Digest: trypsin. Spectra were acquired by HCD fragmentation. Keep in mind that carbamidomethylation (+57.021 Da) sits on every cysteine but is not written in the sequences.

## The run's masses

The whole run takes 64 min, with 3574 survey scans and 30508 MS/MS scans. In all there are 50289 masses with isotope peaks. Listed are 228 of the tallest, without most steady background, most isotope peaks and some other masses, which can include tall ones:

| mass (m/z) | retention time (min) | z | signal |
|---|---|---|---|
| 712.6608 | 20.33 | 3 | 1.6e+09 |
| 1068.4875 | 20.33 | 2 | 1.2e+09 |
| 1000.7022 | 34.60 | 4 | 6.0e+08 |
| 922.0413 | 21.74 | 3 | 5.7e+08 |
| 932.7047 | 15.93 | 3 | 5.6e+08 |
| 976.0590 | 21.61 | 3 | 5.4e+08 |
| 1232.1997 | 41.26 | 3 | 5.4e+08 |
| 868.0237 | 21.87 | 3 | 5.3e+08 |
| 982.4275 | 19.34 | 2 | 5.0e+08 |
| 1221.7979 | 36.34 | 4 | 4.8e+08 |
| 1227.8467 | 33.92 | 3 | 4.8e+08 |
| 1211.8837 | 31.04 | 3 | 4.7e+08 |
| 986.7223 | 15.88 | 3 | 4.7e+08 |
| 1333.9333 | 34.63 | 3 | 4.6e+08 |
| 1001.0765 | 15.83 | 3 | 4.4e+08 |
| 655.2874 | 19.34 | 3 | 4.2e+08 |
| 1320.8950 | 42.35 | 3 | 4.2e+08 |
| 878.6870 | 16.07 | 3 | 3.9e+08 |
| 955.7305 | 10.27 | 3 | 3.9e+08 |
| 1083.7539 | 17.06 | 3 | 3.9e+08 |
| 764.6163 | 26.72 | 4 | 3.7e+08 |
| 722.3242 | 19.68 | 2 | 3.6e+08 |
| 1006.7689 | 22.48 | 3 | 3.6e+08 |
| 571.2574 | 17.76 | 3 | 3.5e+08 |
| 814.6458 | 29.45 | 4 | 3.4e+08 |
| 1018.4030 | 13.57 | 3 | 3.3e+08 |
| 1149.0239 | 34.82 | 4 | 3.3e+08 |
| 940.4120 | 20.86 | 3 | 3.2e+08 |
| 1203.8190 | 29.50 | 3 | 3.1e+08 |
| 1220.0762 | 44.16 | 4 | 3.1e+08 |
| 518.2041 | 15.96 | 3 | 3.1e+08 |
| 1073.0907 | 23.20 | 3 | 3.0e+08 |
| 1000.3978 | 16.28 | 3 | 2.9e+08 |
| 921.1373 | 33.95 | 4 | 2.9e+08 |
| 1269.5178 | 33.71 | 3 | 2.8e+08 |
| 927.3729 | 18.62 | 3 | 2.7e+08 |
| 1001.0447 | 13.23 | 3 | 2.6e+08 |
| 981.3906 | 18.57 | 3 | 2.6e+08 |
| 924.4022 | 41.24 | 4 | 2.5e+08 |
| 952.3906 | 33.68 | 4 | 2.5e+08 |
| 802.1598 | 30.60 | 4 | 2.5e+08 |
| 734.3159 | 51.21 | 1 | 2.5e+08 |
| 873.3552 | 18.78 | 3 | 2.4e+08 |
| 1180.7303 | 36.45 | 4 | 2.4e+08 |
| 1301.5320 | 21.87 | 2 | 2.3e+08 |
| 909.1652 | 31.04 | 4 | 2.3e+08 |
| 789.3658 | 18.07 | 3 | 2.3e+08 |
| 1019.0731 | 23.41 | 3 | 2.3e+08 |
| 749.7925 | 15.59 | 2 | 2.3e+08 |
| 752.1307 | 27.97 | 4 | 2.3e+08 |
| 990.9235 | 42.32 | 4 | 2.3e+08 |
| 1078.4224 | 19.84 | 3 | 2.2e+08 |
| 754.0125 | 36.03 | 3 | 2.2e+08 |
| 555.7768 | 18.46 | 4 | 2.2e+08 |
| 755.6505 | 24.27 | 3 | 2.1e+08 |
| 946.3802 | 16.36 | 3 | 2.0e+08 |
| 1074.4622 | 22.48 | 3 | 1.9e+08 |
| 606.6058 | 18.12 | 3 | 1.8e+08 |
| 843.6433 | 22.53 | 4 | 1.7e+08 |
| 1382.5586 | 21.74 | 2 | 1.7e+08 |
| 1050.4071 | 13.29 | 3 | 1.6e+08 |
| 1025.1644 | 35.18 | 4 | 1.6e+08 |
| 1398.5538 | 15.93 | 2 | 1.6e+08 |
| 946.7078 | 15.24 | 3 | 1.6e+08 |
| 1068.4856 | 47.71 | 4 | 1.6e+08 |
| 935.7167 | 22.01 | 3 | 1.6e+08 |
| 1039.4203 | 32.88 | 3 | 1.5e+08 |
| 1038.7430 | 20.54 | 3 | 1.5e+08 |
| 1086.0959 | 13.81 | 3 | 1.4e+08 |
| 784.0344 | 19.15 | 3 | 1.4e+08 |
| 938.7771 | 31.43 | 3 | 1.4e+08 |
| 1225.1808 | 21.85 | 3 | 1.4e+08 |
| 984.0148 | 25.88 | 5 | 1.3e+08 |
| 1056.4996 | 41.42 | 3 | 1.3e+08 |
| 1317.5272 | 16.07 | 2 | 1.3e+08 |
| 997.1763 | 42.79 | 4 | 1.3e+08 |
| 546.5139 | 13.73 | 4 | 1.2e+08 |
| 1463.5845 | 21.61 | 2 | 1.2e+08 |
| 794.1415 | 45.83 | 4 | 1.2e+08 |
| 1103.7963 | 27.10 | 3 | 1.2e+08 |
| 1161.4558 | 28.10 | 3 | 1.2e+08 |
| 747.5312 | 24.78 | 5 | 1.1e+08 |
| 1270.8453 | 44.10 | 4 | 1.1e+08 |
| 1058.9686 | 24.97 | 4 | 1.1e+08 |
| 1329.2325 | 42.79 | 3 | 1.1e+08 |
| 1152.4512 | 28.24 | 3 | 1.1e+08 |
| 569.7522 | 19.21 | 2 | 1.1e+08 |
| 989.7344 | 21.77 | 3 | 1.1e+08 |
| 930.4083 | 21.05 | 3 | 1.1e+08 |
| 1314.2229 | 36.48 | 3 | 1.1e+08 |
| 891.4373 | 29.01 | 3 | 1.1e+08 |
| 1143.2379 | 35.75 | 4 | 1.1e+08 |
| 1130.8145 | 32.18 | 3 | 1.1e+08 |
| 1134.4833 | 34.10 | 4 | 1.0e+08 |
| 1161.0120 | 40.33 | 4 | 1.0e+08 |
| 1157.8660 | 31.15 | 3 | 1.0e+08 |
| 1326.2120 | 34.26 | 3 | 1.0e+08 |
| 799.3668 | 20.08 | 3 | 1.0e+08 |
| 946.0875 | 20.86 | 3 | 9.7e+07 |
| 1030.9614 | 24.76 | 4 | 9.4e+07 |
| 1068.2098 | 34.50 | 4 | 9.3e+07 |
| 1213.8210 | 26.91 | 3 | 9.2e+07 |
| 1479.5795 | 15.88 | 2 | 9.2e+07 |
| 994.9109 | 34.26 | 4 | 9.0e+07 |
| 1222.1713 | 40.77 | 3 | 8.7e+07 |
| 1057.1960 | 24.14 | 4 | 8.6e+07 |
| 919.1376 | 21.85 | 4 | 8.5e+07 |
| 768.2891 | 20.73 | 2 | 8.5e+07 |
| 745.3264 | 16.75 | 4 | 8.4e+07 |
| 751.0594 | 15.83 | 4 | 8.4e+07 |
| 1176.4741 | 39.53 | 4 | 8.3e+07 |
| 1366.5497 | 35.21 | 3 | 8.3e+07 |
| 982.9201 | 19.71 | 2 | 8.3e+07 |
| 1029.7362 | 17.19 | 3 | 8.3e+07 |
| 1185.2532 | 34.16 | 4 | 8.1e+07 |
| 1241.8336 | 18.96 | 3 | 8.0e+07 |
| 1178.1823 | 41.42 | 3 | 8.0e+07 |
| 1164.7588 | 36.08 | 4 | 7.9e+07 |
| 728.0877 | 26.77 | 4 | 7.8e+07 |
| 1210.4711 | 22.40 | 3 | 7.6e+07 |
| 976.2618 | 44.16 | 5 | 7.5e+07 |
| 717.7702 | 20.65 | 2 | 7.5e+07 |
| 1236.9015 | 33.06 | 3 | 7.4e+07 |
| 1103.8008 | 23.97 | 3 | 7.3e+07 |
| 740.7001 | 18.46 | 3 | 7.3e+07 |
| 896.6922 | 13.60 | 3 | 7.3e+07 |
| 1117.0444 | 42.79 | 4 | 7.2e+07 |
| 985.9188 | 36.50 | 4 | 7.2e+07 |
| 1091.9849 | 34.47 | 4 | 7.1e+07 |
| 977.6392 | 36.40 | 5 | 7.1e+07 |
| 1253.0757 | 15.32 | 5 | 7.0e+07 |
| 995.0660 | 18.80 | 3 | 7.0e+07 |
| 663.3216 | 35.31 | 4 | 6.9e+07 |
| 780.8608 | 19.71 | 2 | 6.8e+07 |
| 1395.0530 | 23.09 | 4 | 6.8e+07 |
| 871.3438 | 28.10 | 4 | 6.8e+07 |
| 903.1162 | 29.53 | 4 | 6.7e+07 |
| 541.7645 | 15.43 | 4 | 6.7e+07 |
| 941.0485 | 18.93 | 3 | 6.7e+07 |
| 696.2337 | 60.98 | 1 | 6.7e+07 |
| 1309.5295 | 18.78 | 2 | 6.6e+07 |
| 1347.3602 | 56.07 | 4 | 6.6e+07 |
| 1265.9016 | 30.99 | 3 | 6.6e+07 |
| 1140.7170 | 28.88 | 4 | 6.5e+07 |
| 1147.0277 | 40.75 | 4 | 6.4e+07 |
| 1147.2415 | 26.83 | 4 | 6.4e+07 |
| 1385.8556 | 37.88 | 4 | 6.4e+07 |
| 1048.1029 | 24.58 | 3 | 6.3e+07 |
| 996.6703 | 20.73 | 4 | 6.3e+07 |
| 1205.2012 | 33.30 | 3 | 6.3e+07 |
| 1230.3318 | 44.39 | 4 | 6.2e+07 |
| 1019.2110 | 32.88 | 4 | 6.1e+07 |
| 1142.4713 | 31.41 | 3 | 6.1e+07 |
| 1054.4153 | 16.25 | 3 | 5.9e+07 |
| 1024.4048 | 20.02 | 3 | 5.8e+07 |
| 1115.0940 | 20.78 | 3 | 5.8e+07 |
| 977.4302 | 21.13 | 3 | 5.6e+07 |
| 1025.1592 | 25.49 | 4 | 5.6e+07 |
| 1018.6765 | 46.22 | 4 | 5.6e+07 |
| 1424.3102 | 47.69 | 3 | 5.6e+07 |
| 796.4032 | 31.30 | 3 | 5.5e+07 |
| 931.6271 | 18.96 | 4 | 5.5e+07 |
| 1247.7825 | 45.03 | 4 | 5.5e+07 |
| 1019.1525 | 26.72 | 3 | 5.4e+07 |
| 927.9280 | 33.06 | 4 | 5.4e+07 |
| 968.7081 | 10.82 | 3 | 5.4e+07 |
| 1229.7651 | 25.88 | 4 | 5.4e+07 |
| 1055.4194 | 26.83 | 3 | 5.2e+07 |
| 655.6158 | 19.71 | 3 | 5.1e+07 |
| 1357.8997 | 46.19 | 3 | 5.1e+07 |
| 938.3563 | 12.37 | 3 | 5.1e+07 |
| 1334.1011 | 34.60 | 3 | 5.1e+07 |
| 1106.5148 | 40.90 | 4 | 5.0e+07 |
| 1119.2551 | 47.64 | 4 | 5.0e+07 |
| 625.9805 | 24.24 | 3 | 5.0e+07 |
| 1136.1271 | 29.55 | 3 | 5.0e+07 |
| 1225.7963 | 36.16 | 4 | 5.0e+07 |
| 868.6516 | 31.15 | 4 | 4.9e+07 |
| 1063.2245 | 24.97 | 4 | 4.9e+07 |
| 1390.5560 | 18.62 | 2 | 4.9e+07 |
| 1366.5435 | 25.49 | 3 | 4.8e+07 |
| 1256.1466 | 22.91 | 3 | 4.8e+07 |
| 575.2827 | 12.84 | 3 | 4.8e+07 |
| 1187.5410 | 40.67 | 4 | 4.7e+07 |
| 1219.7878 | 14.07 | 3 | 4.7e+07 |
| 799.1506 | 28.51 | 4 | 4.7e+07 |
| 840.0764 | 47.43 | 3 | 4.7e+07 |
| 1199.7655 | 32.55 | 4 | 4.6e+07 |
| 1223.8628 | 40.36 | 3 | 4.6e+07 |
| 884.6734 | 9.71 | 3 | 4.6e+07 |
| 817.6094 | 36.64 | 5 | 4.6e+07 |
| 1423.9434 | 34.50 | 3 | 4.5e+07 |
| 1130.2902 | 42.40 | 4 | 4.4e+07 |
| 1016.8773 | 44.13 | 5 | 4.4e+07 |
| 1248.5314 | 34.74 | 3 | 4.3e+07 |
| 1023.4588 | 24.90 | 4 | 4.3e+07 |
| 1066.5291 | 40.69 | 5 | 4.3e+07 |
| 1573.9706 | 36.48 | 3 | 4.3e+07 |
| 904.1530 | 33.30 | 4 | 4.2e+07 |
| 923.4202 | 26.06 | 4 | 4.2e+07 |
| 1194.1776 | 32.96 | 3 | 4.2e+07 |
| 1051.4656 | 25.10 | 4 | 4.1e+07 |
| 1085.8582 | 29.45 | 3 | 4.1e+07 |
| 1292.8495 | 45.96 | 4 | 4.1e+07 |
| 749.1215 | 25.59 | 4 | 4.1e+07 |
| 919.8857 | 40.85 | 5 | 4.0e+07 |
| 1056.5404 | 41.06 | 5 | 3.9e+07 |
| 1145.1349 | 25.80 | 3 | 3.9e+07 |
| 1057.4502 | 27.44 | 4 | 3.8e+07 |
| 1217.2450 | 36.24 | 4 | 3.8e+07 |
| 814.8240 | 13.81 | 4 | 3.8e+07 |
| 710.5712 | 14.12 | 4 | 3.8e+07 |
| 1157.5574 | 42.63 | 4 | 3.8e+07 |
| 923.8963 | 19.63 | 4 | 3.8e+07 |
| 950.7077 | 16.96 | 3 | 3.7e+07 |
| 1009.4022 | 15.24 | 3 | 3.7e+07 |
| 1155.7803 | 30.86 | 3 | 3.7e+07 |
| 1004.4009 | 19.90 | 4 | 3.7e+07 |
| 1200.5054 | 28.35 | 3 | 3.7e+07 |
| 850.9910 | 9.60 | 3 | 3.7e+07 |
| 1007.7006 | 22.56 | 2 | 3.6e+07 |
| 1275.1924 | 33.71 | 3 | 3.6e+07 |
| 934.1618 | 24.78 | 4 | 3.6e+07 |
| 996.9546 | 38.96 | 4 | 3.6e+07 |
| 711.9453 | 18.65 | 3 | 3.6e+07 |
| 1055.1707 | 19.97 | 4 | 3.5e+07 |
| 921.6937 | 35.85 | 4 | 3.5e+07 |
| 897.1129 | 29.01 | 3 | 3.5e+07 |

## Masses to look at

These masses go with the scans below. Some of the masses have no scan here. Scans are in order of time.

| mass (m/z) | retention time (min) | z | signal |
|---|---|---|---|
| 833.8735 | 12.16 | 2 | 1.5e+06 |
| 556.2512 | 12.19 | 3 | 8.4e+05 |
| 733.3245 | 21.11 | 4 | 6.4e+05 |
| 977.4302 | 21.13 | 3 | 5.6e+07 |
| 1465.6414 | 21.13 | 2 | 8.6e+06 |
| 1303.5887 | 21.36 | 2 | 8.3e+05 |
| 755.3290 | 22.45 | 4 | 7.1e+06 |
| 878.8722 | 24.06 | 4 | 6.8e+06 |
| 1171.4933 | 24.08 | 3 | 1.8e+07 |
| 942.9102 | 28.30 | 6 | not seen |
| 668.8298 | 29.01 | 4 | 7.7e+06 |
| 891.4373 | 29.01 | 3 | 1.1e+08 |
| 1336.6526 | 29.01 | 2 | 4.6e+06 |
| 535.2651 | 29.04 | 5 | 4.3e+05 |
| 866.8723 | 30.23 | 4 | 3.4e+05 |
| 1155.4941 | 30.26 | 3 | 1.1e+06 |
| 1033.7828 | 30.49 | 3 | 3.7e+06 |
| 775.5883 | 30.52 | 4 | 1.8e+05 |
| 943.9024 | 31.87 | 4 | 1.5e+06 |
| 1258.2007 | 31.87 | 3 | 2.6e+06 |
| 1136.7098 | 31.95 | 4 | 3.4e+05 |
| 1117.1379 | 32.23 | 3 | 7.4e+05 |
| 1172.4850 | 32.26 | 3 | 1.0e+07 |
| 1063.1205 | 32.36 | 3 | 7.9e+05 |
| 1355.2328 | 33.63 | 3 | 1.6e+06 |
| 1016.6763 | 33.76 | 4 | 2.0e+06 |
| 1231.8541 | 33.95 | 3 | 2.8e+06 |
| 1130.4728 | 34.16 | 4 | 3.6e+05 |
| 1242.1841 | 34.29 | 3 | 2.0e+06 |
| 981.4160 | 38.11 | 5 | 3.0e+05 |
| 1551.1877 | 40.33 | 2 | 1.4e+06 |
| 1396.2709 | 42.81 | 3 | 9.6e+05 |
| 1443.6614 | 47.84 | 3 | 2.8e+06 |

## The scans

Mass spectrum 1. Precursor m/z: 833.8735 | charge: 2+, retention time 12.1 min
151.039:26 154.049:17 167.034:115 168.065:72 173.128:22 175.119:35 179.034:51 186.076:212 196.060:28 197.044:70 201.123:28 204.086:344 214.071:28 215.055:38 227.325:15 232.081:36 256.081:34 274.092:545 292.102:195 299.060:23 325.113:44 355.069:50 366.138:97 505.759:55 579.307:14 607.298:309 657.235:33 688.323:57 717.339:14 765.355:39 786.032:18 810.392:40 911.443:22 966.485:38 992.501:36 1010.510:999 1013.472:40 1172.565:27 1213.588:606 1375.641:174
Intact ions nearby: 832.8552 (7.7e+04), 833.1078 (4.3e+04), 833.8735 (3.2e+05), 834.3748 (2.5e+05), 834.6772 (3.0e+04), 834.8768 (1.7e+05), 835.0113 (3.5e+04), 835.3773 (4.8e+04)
Annotated peaks: 175.119 y1+; 579.307 y5+; 810.392 y8+; 911.443 y9+; 201.123 b2+; 717.339 b8-H2O+; 173.128 a2+; 168.065 HexNAc-2H2O oxonium; 186.076 HexNAc-H2O oxonium; 204.086 HexNAc oxonium; 274.092 NeuAc-H2O oxonium; 292.102 NeuAc oxonium; 366.138 HexHexNAc oxonium; 505.759 Y0++; 607.298 Y1++; 657.235 HexHexNAcNeuAc oxonium; 1010.510 Y0+; 1213.588 Y1+
Ranking:
1) VTSGSTTTTR with O-linked sugar of composition HexNAc1Hex1NeuAc1 (+656.228 Da) (unlocalised)	90%

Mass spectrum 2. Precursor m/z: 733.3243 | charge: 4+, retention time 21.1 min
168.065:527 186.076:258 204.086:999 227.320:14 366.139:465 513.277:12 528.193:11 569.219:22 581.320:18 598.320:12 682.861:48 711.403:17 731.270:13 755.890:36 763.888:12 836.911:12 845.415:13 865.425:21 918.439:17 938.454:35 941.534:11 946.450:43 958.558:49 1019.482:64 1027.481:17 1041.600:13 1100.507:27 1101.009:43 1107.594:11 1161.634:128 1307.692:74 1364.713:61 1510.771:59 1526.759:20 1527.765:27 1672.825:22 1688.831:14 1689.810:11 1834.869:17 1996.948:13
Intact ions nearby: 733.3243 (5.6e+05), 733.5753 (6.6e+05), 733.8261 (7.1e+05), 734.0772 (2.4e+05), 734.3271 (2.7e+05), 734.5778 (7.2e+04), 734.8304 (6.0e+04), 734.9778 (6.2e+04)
Annotated peaks: 598.320 b6+; 711.403 b7+; 168.065 HexNAc-2H2O oxonium; 186.076 HexNAc-H2O oxonium; 204.086 HexNAc oxonium; 366.139 HexHexNAc oxonium; 528.193 Hex2HexNAc oxonium; 581.320 Y1++; 682.861 Y2++; 755.890 Y2+Fuc++; 763.888 Y3++; 958.558 Y0+; 1161.634 Y1+; 1307.692 Y1+Fuc+; 1364.713 Y2+; 1510.771 Y2+Fuc+; 1526.759 Y3+; 1688.831 Y4+; 1527.765 Y3+ isotope
Ranking:
1) TPLTAN(+1971.72)ITK	90%

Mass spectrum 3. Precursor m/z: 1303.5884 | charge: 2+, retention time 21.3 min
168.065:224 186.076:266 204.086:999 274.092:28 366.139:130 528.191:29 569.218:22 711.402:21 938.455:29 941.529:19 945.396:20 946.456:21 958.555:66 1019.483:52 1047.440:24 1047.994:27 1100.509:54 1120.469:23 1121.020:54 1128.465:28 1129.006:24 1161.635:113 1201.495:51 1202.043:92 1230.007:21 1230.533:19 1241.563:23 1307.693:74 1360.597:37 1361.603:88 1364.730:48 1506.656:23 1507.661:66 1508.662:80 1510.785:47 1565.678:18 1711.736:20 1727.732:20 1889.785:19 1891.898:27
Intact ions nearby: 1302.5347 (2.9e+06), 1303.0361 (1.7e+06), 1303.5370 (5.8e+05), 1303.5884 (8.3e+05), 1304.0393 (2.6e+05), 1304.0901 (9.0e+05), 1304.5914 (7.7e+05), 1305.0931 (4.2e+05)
Annotated peaks: -
Ranking: no peptide assigned

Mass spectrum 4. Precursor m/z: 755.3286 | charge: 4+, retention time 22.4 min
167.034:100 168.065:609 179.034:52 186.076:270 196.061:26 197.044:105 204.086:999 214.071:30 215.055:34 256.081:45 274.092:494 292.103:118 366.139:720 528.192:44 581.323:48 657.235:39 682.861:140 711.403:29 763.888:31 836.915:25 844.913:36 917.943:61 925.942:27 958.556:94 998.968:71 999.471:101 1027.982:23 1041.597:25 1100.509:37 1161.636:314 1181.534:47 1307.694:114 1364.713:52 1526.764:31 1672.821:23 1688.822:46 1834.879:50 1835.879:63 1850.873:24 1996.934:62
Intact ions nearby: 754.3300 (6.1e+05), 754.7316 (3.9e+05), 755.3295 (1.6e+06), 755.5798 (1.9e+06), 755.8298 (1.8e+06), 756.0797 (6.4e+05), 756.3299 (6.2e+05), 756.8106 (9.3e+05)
Annotated peaks: -
Ranking: unidentified

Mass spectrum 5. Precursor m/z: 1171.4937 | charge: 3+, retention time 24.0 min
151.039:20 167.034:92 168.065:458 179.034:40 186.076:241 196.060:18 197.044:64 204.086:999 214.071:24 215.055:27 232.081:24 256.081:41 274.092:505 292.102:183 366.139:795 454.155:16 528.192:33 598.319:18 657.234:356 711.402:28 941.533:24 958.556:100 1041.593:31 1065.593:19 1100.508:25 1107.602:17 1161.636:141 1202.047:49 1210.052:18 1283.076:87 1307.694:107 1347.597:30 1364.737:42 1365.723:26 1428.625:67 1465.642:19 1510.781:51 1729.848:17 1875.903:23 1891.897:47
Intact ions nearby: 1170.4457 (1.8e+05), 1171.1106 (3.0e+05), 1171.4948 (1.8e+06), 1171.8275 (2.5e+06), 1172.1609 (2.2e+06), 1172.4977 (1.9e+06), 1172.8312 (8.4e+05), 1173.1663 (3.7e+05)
Annotated peaks: 598.319 b6+; 711.402 b7+; 168.065 HexNAc-2H2O oxonium; 186.076 HexNAc-H2O oxonium; 204.086 HexNAc oxonium; 274.092 NeuAc-H2O oxonium; 292.102 NeuAc oxonium; 366.139 HexHexNAc oxonium; 528.192 Hex2HexNAc oxonium; 657.234 HexHexNAcNeuAc oxonium; 958.556 Y0+; 1161.636 Y1+; 1307.694 Y1+Fuc+; 1364.737 Y2+; 1510.781 Y2+Fuc+
Ranking:
1) TPLTAN(+2553.91)ITK	90%

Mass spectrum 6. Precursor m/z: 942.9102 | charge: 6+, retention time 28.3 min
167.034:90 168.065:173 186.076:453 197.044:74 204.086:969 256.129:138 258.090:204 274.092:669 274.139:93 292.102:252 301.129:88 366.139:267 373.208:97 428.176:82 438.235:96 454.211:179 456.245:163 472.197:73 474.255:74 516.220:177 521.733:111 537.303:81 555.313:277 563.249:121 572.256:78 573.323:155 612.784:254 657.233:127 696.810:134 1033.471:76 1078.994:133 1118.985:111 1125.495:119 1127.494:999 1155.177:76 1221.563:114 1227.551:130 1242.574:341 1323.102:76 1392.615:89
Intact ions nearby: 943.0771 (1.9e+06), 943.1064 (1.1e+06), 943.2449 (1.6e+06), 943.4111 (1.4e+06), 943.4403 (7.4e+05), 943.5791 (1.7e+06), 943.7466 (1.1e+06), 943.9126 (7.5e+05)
Annotated peaks: -
Ranking: unidentified

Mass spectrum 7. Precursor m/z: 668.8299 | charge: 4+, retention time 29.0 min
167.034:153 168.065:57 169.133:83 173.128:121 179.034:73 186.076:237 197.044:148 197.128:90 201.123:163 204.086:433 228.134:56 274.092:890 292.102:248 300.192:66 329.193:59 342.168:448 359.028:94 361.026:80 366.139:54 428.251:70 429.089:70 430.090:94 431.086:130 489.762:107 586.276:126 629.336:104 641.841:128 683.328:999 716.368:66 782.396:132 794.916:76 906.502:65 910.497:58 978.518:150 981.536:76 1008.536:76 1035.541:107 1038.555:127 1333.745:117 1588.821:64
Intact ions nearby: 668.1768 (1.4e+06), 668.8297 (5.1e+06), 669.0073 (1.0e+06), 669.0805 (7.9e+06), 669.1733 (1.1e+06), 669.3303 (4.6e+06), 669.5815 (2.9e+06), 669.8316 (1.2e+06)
Annotated peaks: 329.193 y3+; 586.276 y5+; 683.328 y6+; 342.168 y6++; 782.396 y7+; 978.518 y9+; 489.762 y9++; 1035.541 y10+; 1588.821 y17+; 794.916 y17++; 201.123 b2+; 300.192 b3+; 428.251 b4+; 910.497 b10+; 981.536 b11+; 1038.555 b12+; 1333.745 b15+; 173.128 a2+; 168.065 HexNAc-2H2O oxonium; 186.076 HexNAc-H2O oxonium; 204.086 HexNAc oxonium; 274.092 NeuAc-H2O oxonium; 292.102 NeuAc oxonium; 366.139 HexHexNAc oxonium; 1008.536 Y0++; 169.133 int. PV-CO; 197.128 int. PV; 228.134 int. VQ
Ranking:
1) TVVQPSVGAAAGPVVPPCPGR with O-linked sugar of composition HexNAc1Hex1NeuAc1 (+656.228 Da) (unlocalised)	90%

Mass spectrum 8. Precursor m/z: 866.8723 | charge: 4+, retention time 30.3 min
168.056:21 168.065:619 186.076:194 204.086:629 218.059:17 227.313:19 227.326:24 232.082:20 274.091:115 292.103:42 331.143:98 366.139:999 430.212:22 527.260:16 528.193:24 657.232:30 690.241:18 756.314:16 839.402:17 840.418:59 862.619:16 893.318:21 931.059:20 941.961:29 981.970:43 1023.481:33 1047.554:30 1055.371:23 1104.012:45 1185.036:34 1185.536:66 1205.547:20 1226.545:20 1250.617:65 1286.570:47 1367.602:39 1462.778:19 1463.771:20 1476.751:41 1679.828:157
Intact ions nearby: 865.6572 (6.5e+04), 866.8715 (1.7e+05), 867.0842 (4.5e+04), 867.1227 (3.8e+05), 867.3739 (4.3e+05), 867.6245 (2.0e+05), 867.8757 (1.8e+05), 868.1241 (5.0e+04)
Annotated peaks: 1047.554 y9+; 218.059 b2+; 331.143 b3+; 430.212 b4+; 527.260 b5+; 168.065 HexNAc-2H2O oxonium; 186.076 HexNAc-H2O oxonium; 204.086 HexNAc oxonium; 366.139 HexHexNAc oxonium; 528.193 Hex2HexNAc oxonium; 840.418 Y1++; 941.961 Y2++; 1104.012 Y4++; 1185.036 Y5++; 1476.751 Y0+; 1679.828 Y1+; 1185.536 Y5++ isotope
Ranking:
1) CGLVPVLAENYNK with an N-glycan of about 1988 Da, composition not settled	90%

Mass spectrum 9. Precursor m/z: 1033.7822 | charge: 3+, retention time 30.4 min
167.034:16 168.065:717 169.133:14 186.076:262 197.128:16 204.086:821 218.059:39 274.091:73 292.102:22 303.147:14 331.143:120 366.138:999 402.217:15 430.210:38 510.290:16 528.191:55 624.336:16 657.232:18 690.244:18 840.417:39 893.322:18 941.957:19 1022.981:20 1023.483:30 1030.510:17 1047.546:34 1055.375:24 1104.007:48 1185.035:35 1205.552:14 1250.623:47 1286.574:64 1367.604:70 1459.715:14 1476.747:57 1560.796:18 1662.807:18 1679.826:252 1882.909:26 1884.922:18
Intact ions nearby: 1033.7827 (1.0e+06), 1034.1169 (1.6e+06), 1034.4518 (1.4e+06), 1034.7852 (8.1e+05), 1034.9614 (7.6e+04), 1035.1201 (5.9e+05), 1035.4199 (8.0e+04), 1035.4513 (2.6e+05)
Annotated peaks: 1047.546 y9+; 218.059 b2+; 331.143 b3+; 430.210 b4+; 1030.510 y9-NH3+; 303.147 a3+; 402.217 a4+; 168.065 HexNAc-2H2O oxonium; 186.076 HexNAc-H2O oxonium; 204.086 HexNAc oxonium; 366.138 HexHexNAc oxonium; 528.191 Hex2HexNAc oxonium; 840.417 Y1++; 941.957 Y2++; 1022.981 Y3++; 1104.007 Y4++; 1185.035 Y5++; 1476.747 Y0+; 1679.826 Y1+; 1882.909 Y2+; 169.133 int. VP-CO; 197.128 int. VP; 510.290 int. PVLAE; 624.336 int. PVLAEN; 1023.483 Y3++ isotope
Ranking:
1) CGLVPVLAENYNK with an N-glycan of about 1623 Da, composition not settled	90%

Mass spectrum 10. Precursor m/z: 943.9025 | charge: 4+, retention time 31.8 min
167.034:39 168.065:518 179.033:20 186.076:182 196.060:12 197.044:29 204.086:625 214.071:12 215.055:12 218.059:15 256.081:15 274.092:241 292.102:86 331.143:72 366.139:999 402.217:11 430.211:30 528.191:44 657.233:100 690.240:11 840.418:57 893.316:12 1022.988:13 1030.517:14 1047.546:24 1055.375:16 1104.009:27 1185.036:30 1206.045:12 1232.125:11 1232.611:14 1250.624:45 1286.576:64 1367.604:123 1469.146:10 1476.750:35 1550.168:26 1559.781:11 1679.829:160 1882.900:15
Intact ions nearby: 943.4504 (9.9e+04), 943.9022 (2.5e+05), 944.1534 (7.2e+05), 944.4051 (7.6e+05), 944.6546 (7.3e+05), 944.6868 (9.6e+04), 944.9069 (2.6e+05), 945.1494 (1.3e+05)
Annotated peaks: 1047.546 y9+; 218.059 b2+; 331.143 b3+; 430.211 b4+; 1030.517 y9-NH3+; 402.217 a4+; 168.065 HexNAc-2H2O oxonium; 186.076 HexNAc-H2O oxonium; 204.086 HexNAc oxonium; 366.139 HexHexNAc oxonium; 528.191 Hex2HexNAc oxonium; 840.418 Y1++; 1022.988 Y3++; 1104.009 Y4++; 1185.036 Y5++; 1476.750 Y0+; 1679.829 Y1+; 1882.900 Y2+
Ranking:
1) CGLVPVLAENYNK plus an N-glycan near 2296 Da; its composition is open	90%

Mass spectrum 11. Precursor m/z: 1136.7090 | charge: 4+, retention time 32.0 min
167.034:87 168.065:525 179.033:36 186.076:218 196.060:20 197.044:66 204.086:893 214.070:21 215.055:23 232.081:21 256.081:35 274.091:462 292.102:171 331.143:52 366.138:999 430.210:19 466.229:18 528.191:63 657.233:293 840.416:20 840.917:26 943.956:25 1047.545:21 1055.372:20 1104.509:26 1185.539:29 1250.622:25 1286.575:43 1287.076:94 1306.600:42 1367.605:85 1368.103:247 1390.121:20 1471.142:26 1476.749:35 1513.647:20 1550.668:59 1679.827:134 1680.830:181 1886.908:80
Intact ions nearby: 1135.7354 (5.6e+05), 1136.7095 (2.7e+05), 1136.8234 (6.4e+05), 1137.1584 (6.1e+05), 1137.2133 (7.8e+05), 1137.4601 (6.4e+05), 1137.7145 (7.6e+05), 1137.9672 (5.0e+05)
Annotated peaks: -
Ranking: unidentified

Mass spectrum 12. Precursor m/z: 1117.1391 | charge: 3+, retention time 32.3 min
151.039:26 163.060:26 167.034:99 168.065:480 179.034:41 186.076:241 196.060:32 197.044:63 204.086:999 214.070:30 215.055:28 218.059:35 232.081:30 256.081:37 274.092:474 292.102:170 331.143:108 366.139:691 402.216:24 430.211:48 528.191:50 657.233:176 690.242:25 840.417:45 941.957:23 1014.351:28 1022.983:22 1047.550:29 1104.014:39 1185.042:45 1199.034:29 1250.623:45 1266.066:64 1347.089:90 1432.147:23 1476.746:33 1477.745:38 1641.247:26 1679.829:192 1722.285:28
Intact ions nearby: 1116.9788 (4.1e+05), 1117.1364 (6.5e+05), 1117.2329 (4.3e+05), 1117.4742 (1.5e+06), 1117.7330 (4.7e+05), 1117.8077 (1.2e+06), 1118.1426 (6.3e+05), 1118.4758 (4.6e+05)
Annotated peaks: 1047.550 y9+; 218.059 b2+; 331.143 b3+; 430.211 b4+; 402.216 a4+; 168.065 HexNAc-2H2O oxonium; 186.076 HexNAc-H2O oxonium; 204.086 HexNAc oxonium; 274.092 NeuAc-H2O oxonium; 292.102 NeuAc oxonium; 366.139 HexHexNAc oxonium; 528.191 Hex2HexNAc oxonium; 657.233 HexHexNAcNeuAc oxonium; 840.417 Y1++; 941.957 Y2++; 1022.983 Y3++; 1104.014 Y4++; 1185.042 Y5++; 1476.746 Y0+; 1679.829 Y1+; 1477.745 Y0+ isotope
Ranking:
1) CGLVPVLAENYN(+1872.65)K	90%

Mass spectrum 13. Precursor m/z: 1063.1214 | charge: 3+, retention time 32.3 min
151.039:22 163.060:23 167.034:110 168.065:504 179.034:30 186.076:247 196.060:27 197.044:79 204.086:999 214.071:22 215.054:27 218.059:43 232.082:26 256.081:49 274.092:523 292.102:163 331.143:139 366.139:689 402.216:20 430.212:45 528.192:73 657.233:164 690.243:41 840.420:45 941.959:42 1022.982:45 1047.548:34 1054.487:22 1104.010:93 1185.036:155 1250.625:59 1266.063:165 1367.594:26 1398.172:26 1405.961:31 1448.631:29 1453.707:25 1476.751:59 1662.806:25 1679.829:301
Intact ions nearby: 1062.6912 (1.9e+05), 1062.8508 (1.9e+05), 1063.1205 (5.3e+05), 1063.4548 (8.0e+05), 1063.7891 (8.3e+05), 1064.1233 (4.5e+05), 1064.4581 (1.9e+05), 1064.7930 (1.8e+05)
Annotated peaks: 1047.548 y9+; 218.059 b2+; 331.143 b3+; 430.212 b4+; 402.216 a4+; 168.065 HexNAc-2H2O oxonium; 186.076 HexNAc-H2O oxonium; 204.086 HexNAc oxonium; 274.092 NeuAc-H2O oxonium; 292.102 NeuAc oxonium; 366.139 HexHexNAc oxonium; 528.192 Hex2HexNAc oxonium; 657.233 HexHexNAcNeuAc oxonium; 840.420 Y1++; 941.959 Y2++; 1022.982 Y3++; 1104.010 Y4++; 1185.036 Y5++; 1476.751 Y0+; 1679.829 Y1+
Ranking:
1) CGLVPVLAENYNK plus an N-glycan near 1711 Da; its composition is open	90%

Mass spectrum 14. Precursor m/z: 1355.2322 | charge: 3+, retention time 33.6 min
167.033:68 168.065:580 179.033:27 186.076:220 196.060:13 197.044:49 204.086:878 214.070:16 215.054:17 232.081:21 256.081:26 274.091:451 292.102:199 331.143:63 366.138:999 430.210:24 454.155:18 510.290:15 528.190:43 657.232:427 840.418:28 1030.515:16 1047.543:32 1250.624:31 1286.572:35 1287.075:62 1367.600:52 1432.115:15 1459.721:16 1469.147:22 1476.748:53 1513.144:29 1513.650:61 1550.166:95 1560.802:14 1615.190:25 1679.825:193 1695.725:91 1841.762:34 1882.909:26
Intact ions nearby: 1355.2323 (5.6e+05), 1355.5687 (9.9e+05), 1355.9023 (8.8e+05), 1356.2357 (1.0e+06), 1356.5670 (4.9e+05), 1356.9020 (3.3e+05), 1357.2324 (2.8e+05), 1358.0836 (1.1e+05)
Annotated peaks: -
Ranking: unknown

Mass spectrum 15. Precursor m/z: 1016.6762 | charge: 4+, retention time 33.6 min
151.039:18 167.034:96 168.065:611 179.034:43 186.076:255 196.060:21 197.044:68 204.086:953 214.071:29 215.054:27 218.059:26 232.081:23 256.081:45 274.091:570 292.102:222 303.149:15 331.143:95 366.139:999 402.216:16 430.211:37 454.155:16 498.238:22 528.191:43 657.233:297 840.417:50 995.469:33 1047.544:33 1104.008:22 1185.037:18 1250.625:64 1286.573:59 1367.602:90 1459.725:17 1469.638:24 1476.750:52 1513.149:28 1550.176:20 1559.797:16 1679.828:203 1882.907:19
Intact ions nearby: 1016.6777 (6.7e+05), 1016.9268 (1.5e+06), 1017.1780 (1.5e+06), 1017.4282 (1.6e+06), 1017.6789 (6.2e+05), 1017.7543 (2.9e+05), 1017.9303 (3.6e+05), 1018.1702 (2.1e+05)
Annotated peaks: 1047.544 y9+; 218.059 b2+; 331.143 b3+; 430.211 b4+; 303.149 a3+; 402.216 a4+; 168.065 HexNAc-2H2O oxonium; 186.076 HexNAc-H2O oxonium; 204.086 HexNAc oxonium; 274.091 NeuAc-H2O oxonium; 292.102 NeuAc oxonium; 366.139 HexHexNAc oxonium; 528.191 Hex2HexNAc oxonium; 657.233 HexHexNAcNeuAc oxonium; 840.417 Y1++; 1104.008 Y4++; 1185.037 Y5++; 1476.750 Y0+; 1679.828 Y1+; 1882.907 Y2+
Ranking:
1) CGLVPVLAENYNK plus an N-glycan near 2587 Da; its composition is open	90%

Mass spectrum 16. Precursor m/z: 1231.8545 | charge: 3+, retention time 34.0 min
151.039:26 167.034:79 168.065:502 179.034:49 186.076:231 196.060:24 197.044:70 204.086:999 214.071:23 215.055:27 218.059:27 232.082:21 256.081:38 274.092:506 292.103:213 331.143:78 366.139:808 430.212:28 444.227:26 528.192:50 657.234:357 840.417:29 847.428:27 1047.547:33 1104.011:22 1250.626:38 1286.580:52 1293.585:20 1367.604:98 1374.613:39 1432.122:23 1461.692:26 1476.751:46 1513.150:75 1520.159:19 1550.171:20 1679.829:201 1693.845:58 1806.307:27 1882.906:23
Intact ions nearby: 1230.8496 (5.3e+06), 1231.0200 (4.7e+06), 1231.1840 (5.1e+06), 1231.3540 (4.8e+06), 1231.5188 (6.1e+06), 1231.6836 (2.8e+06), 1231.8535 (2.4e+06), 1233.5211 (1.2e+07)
Annotated peaks: 1047.547 y9+; 218.059 b2+; 331.143 b3+; 430.212 b4+; 168.065 HexNAc-2H2O oxonium; 186.076 HexNAc-H2O oxonium; 204.086 HexNAc oxonium; 366.139 HexHexNAc oxonium; 528.192 Hex2HexNAc oxonium; 840.417 Y1++; 1104.011 Y4++; 1476.751 Y0+; 1679.829 Y1+; 1882.906 Y2+
Ranking:
1) CGLVPVLAENYNK carrying about 2216 Da of N-glycan of unsettled composition, taking the precursor as the M+1 isotope peak	90%

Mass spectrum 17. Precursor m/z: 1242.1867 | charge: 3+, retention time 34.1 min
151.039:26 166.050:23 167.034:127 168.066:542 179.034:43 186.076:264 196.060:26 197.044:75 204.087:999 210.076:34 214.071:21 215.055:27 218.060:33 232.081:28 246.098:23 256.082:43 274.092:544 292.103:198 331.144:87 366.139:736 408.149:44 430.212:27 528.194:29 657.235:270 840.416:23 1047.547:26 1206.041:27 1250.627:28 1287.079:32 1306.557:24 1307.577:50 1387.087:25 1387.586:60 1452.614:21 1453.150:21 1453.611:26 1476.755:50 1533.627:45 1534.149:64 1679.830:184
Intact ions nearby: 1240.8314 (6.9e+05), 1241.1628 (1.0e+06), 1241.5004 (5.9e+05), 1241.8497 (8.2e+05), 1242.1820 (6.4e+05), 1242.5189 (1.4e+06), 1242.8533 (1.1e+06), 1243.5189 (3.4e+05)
Annotated peaks: 1047.547 y9+; 218.060 b2+; 331.144 b3+; 430.212 b4+; 168.066 HexNAc-2H2O oxonium; 186.076 HexNAc-H2O oxonium; 204.087 HexNAc oxonium; 274.092 NeuAc-H2O oxonium; 292.103 NeuAc oxonium; 366.139 HexHexNAc oxonium; 528.194 Hex2HexNAc oxonium; 657.235 HexHexNAcNeuAc oxonium; 840.416 Y1++; 1476.755 Y0+; 1679.830 Y1+
Ranking:
1) CGLVPVLAENYN(+2245.80)K via the M+2 peak	90%

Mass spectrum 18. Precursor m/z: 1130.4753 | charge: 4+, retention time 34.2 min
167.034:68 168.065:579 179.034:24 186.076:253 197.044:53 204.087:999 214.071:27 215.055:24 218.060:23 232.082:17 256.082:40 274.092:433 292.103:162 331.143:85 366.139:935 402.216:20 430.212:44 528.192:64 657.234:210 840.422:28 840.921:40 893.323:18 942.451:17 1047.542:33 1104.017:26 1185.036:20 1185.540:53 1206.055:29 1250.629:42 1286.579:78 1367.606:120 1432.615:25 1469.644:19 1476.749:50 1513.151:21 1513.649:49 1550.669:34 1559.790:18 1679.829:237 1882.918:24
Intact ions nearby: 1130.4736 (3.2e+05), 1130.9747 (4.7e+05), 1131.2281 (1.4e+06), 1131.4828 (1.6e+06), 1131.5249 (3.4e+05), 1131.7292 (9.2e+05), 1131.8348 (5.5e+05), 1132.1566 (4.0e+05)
Annotated peaks: 1047.542 y9+; 218.060 b2+; 331.143 b3+; 430.212 b4+; 402.216 a4+; 168.065 HexNAc-2H2O oxonium; 186.076 HexNAc-H2O oxonium; 204.087 HexNAc oxonium; 366.139 HexHexNAc oxonium; 528.192 Hex2HexNAc oxonium; 840.422 Y1++; 1104.017 Y4++; 1185.036 Y5++; 1476.749 Y0+; 1679.829 Y1+; 1882.918 Y2+; 840.921 Y1++ isotope; 1185.540 Y5++ isotope
Ranking:
1) CGLVPVLAENYNK plus an N-glycan near 3042 Da; its composition is open	90%

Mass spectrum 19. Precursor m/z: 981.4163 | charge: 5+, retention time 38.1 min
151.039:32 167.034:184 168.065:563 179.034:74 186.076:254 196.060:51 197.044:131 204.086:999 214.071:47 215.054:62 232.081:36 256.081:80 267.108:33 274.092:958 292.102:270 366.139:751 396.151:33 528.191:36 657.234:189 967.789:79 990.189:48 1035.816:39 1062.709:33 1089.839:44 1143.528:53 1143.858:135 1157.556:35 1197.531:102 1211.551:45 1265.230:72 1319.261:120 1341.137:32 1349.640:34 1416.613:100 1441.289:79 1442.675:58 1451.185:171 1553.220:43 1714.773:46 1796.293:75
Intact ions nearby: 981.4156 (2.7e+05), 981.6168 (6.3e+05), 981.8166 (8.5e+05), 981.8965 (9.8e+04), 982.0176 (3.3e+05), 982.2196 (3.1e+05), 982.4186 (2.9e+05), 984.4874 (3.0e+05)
Annotated peaks: -
Ranking: unidentified

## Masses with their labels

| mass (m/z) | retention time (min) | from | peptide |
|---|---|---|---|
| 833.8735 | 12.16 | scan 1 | VTSGSTTTTR + O-linked sugar of composition HexNAc1Hex1NeuAc1 (+656.228 Da) (site open) |
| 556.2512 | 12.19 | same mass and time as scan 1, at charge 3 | VTSGSTTTTR with O-linked sugar of composition HexNAc1Hex1NeuAc1 (+656.228 Da); the site is not settled |
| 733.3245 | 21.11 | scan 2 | TPLTAN(+1971.72)ITK |
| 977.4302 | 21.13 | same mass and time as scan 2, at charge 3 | TPLTAN(+1971.72)ITK |
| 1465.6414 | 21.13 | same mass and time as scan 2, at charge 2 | TPLTAN(+1971.72)ITK |
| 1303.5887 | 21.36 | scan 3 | unlabelled |
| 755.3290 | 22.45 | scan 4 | unlabelled |
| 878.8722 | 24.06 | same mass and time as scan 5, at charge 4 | TPLTAN(+2553.91)ITK |
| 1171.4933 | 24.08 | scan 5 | TPLTAN(+2553.91)ITK |
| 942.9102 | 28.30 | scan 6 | unlabelled |
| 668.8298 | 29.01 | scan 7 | TVVQPSVGAAAGPVVPPCPGR, carrying O-linked sugar of composition HexNAc1Hex1NeuAc1 (+656.228 Da) at an undetermined site |
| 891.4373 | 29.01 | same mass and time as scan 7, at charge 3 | TVVQPSVGAAAGPVVPPCPGR plus O-linked sugar of composition HexNAc1Hex1NeuAc1 (+656.228 Da), site not determined |
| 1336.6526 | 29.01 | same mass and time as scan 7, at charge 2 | TVVQPSVGAAAGPVVPPCPGR and O-linked sugar of composition HexNAc1Hex1NeuAc1 (+656.228 Da), position not fixed by the fragments |
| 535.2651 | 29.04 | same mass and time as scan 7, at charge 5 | TVVQPSVGAAAGPVVPPCPGR, carrying O-linked sugar of composition HexNAc1Hex1NeuAc1 (+656.228 Da) at an undetermined site |
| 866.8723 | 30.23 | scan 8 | CGLVPVLAENYNK plus an N-glycan near 1988 Da; its composition is open |
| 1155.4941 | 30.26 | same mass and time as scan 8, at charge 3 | CGLVPVLAENYNK plus an N-glycan near 1988 Da; its composition is open |
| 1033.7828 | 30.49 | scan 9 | CGLVPVLAENYNK with an N-glycan of about 1623 Da, composition not settled |
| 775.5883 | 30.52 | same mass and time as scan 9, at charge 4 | CGLVPVLAENYNK plus an N-glycan near 1623 Da; its composition is open |
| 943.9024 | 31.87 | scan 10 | CGLVPVLAENYNK plus an N-glycan near 2296 Da; its composition is open |
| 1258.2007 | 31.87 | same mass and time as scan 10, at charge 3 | CGLVPVLAENYNK plus an N-glycan near 2296 Da; its composition is open |
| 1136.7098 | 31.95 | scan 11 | unlabelled |
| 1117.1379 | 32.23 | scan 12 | CGLVPVLAENYN(+1872.65)K |
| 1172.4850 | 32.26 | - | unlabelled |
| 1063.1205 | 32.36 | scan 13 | CGLVPVLAENYNK carrying about 1711 Da of N-glycan of unsettled composition |
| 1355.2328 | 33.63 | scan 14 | unlabelled |
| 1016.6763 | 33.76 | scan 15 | CGLVPVLAENYNK, glycosylated (about 2587 Da of glycan, composition uncertain) |
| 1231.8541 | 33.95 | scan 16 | CGLVPVLAENYNK carrying about 2216 Da of N-glycan of unsettled composition, taking the precursor as the M+1 isotope peak |
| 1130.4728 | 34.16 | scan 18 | CGLVPVLAENYNK, glycosylated (about 3042 Da of glycan, composition uncertain) |
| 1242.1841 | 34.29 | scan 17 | CGLVPVLAENYN(+2245.80)K via the M+2 peak |
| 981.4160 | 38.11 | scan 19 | unlabelled |
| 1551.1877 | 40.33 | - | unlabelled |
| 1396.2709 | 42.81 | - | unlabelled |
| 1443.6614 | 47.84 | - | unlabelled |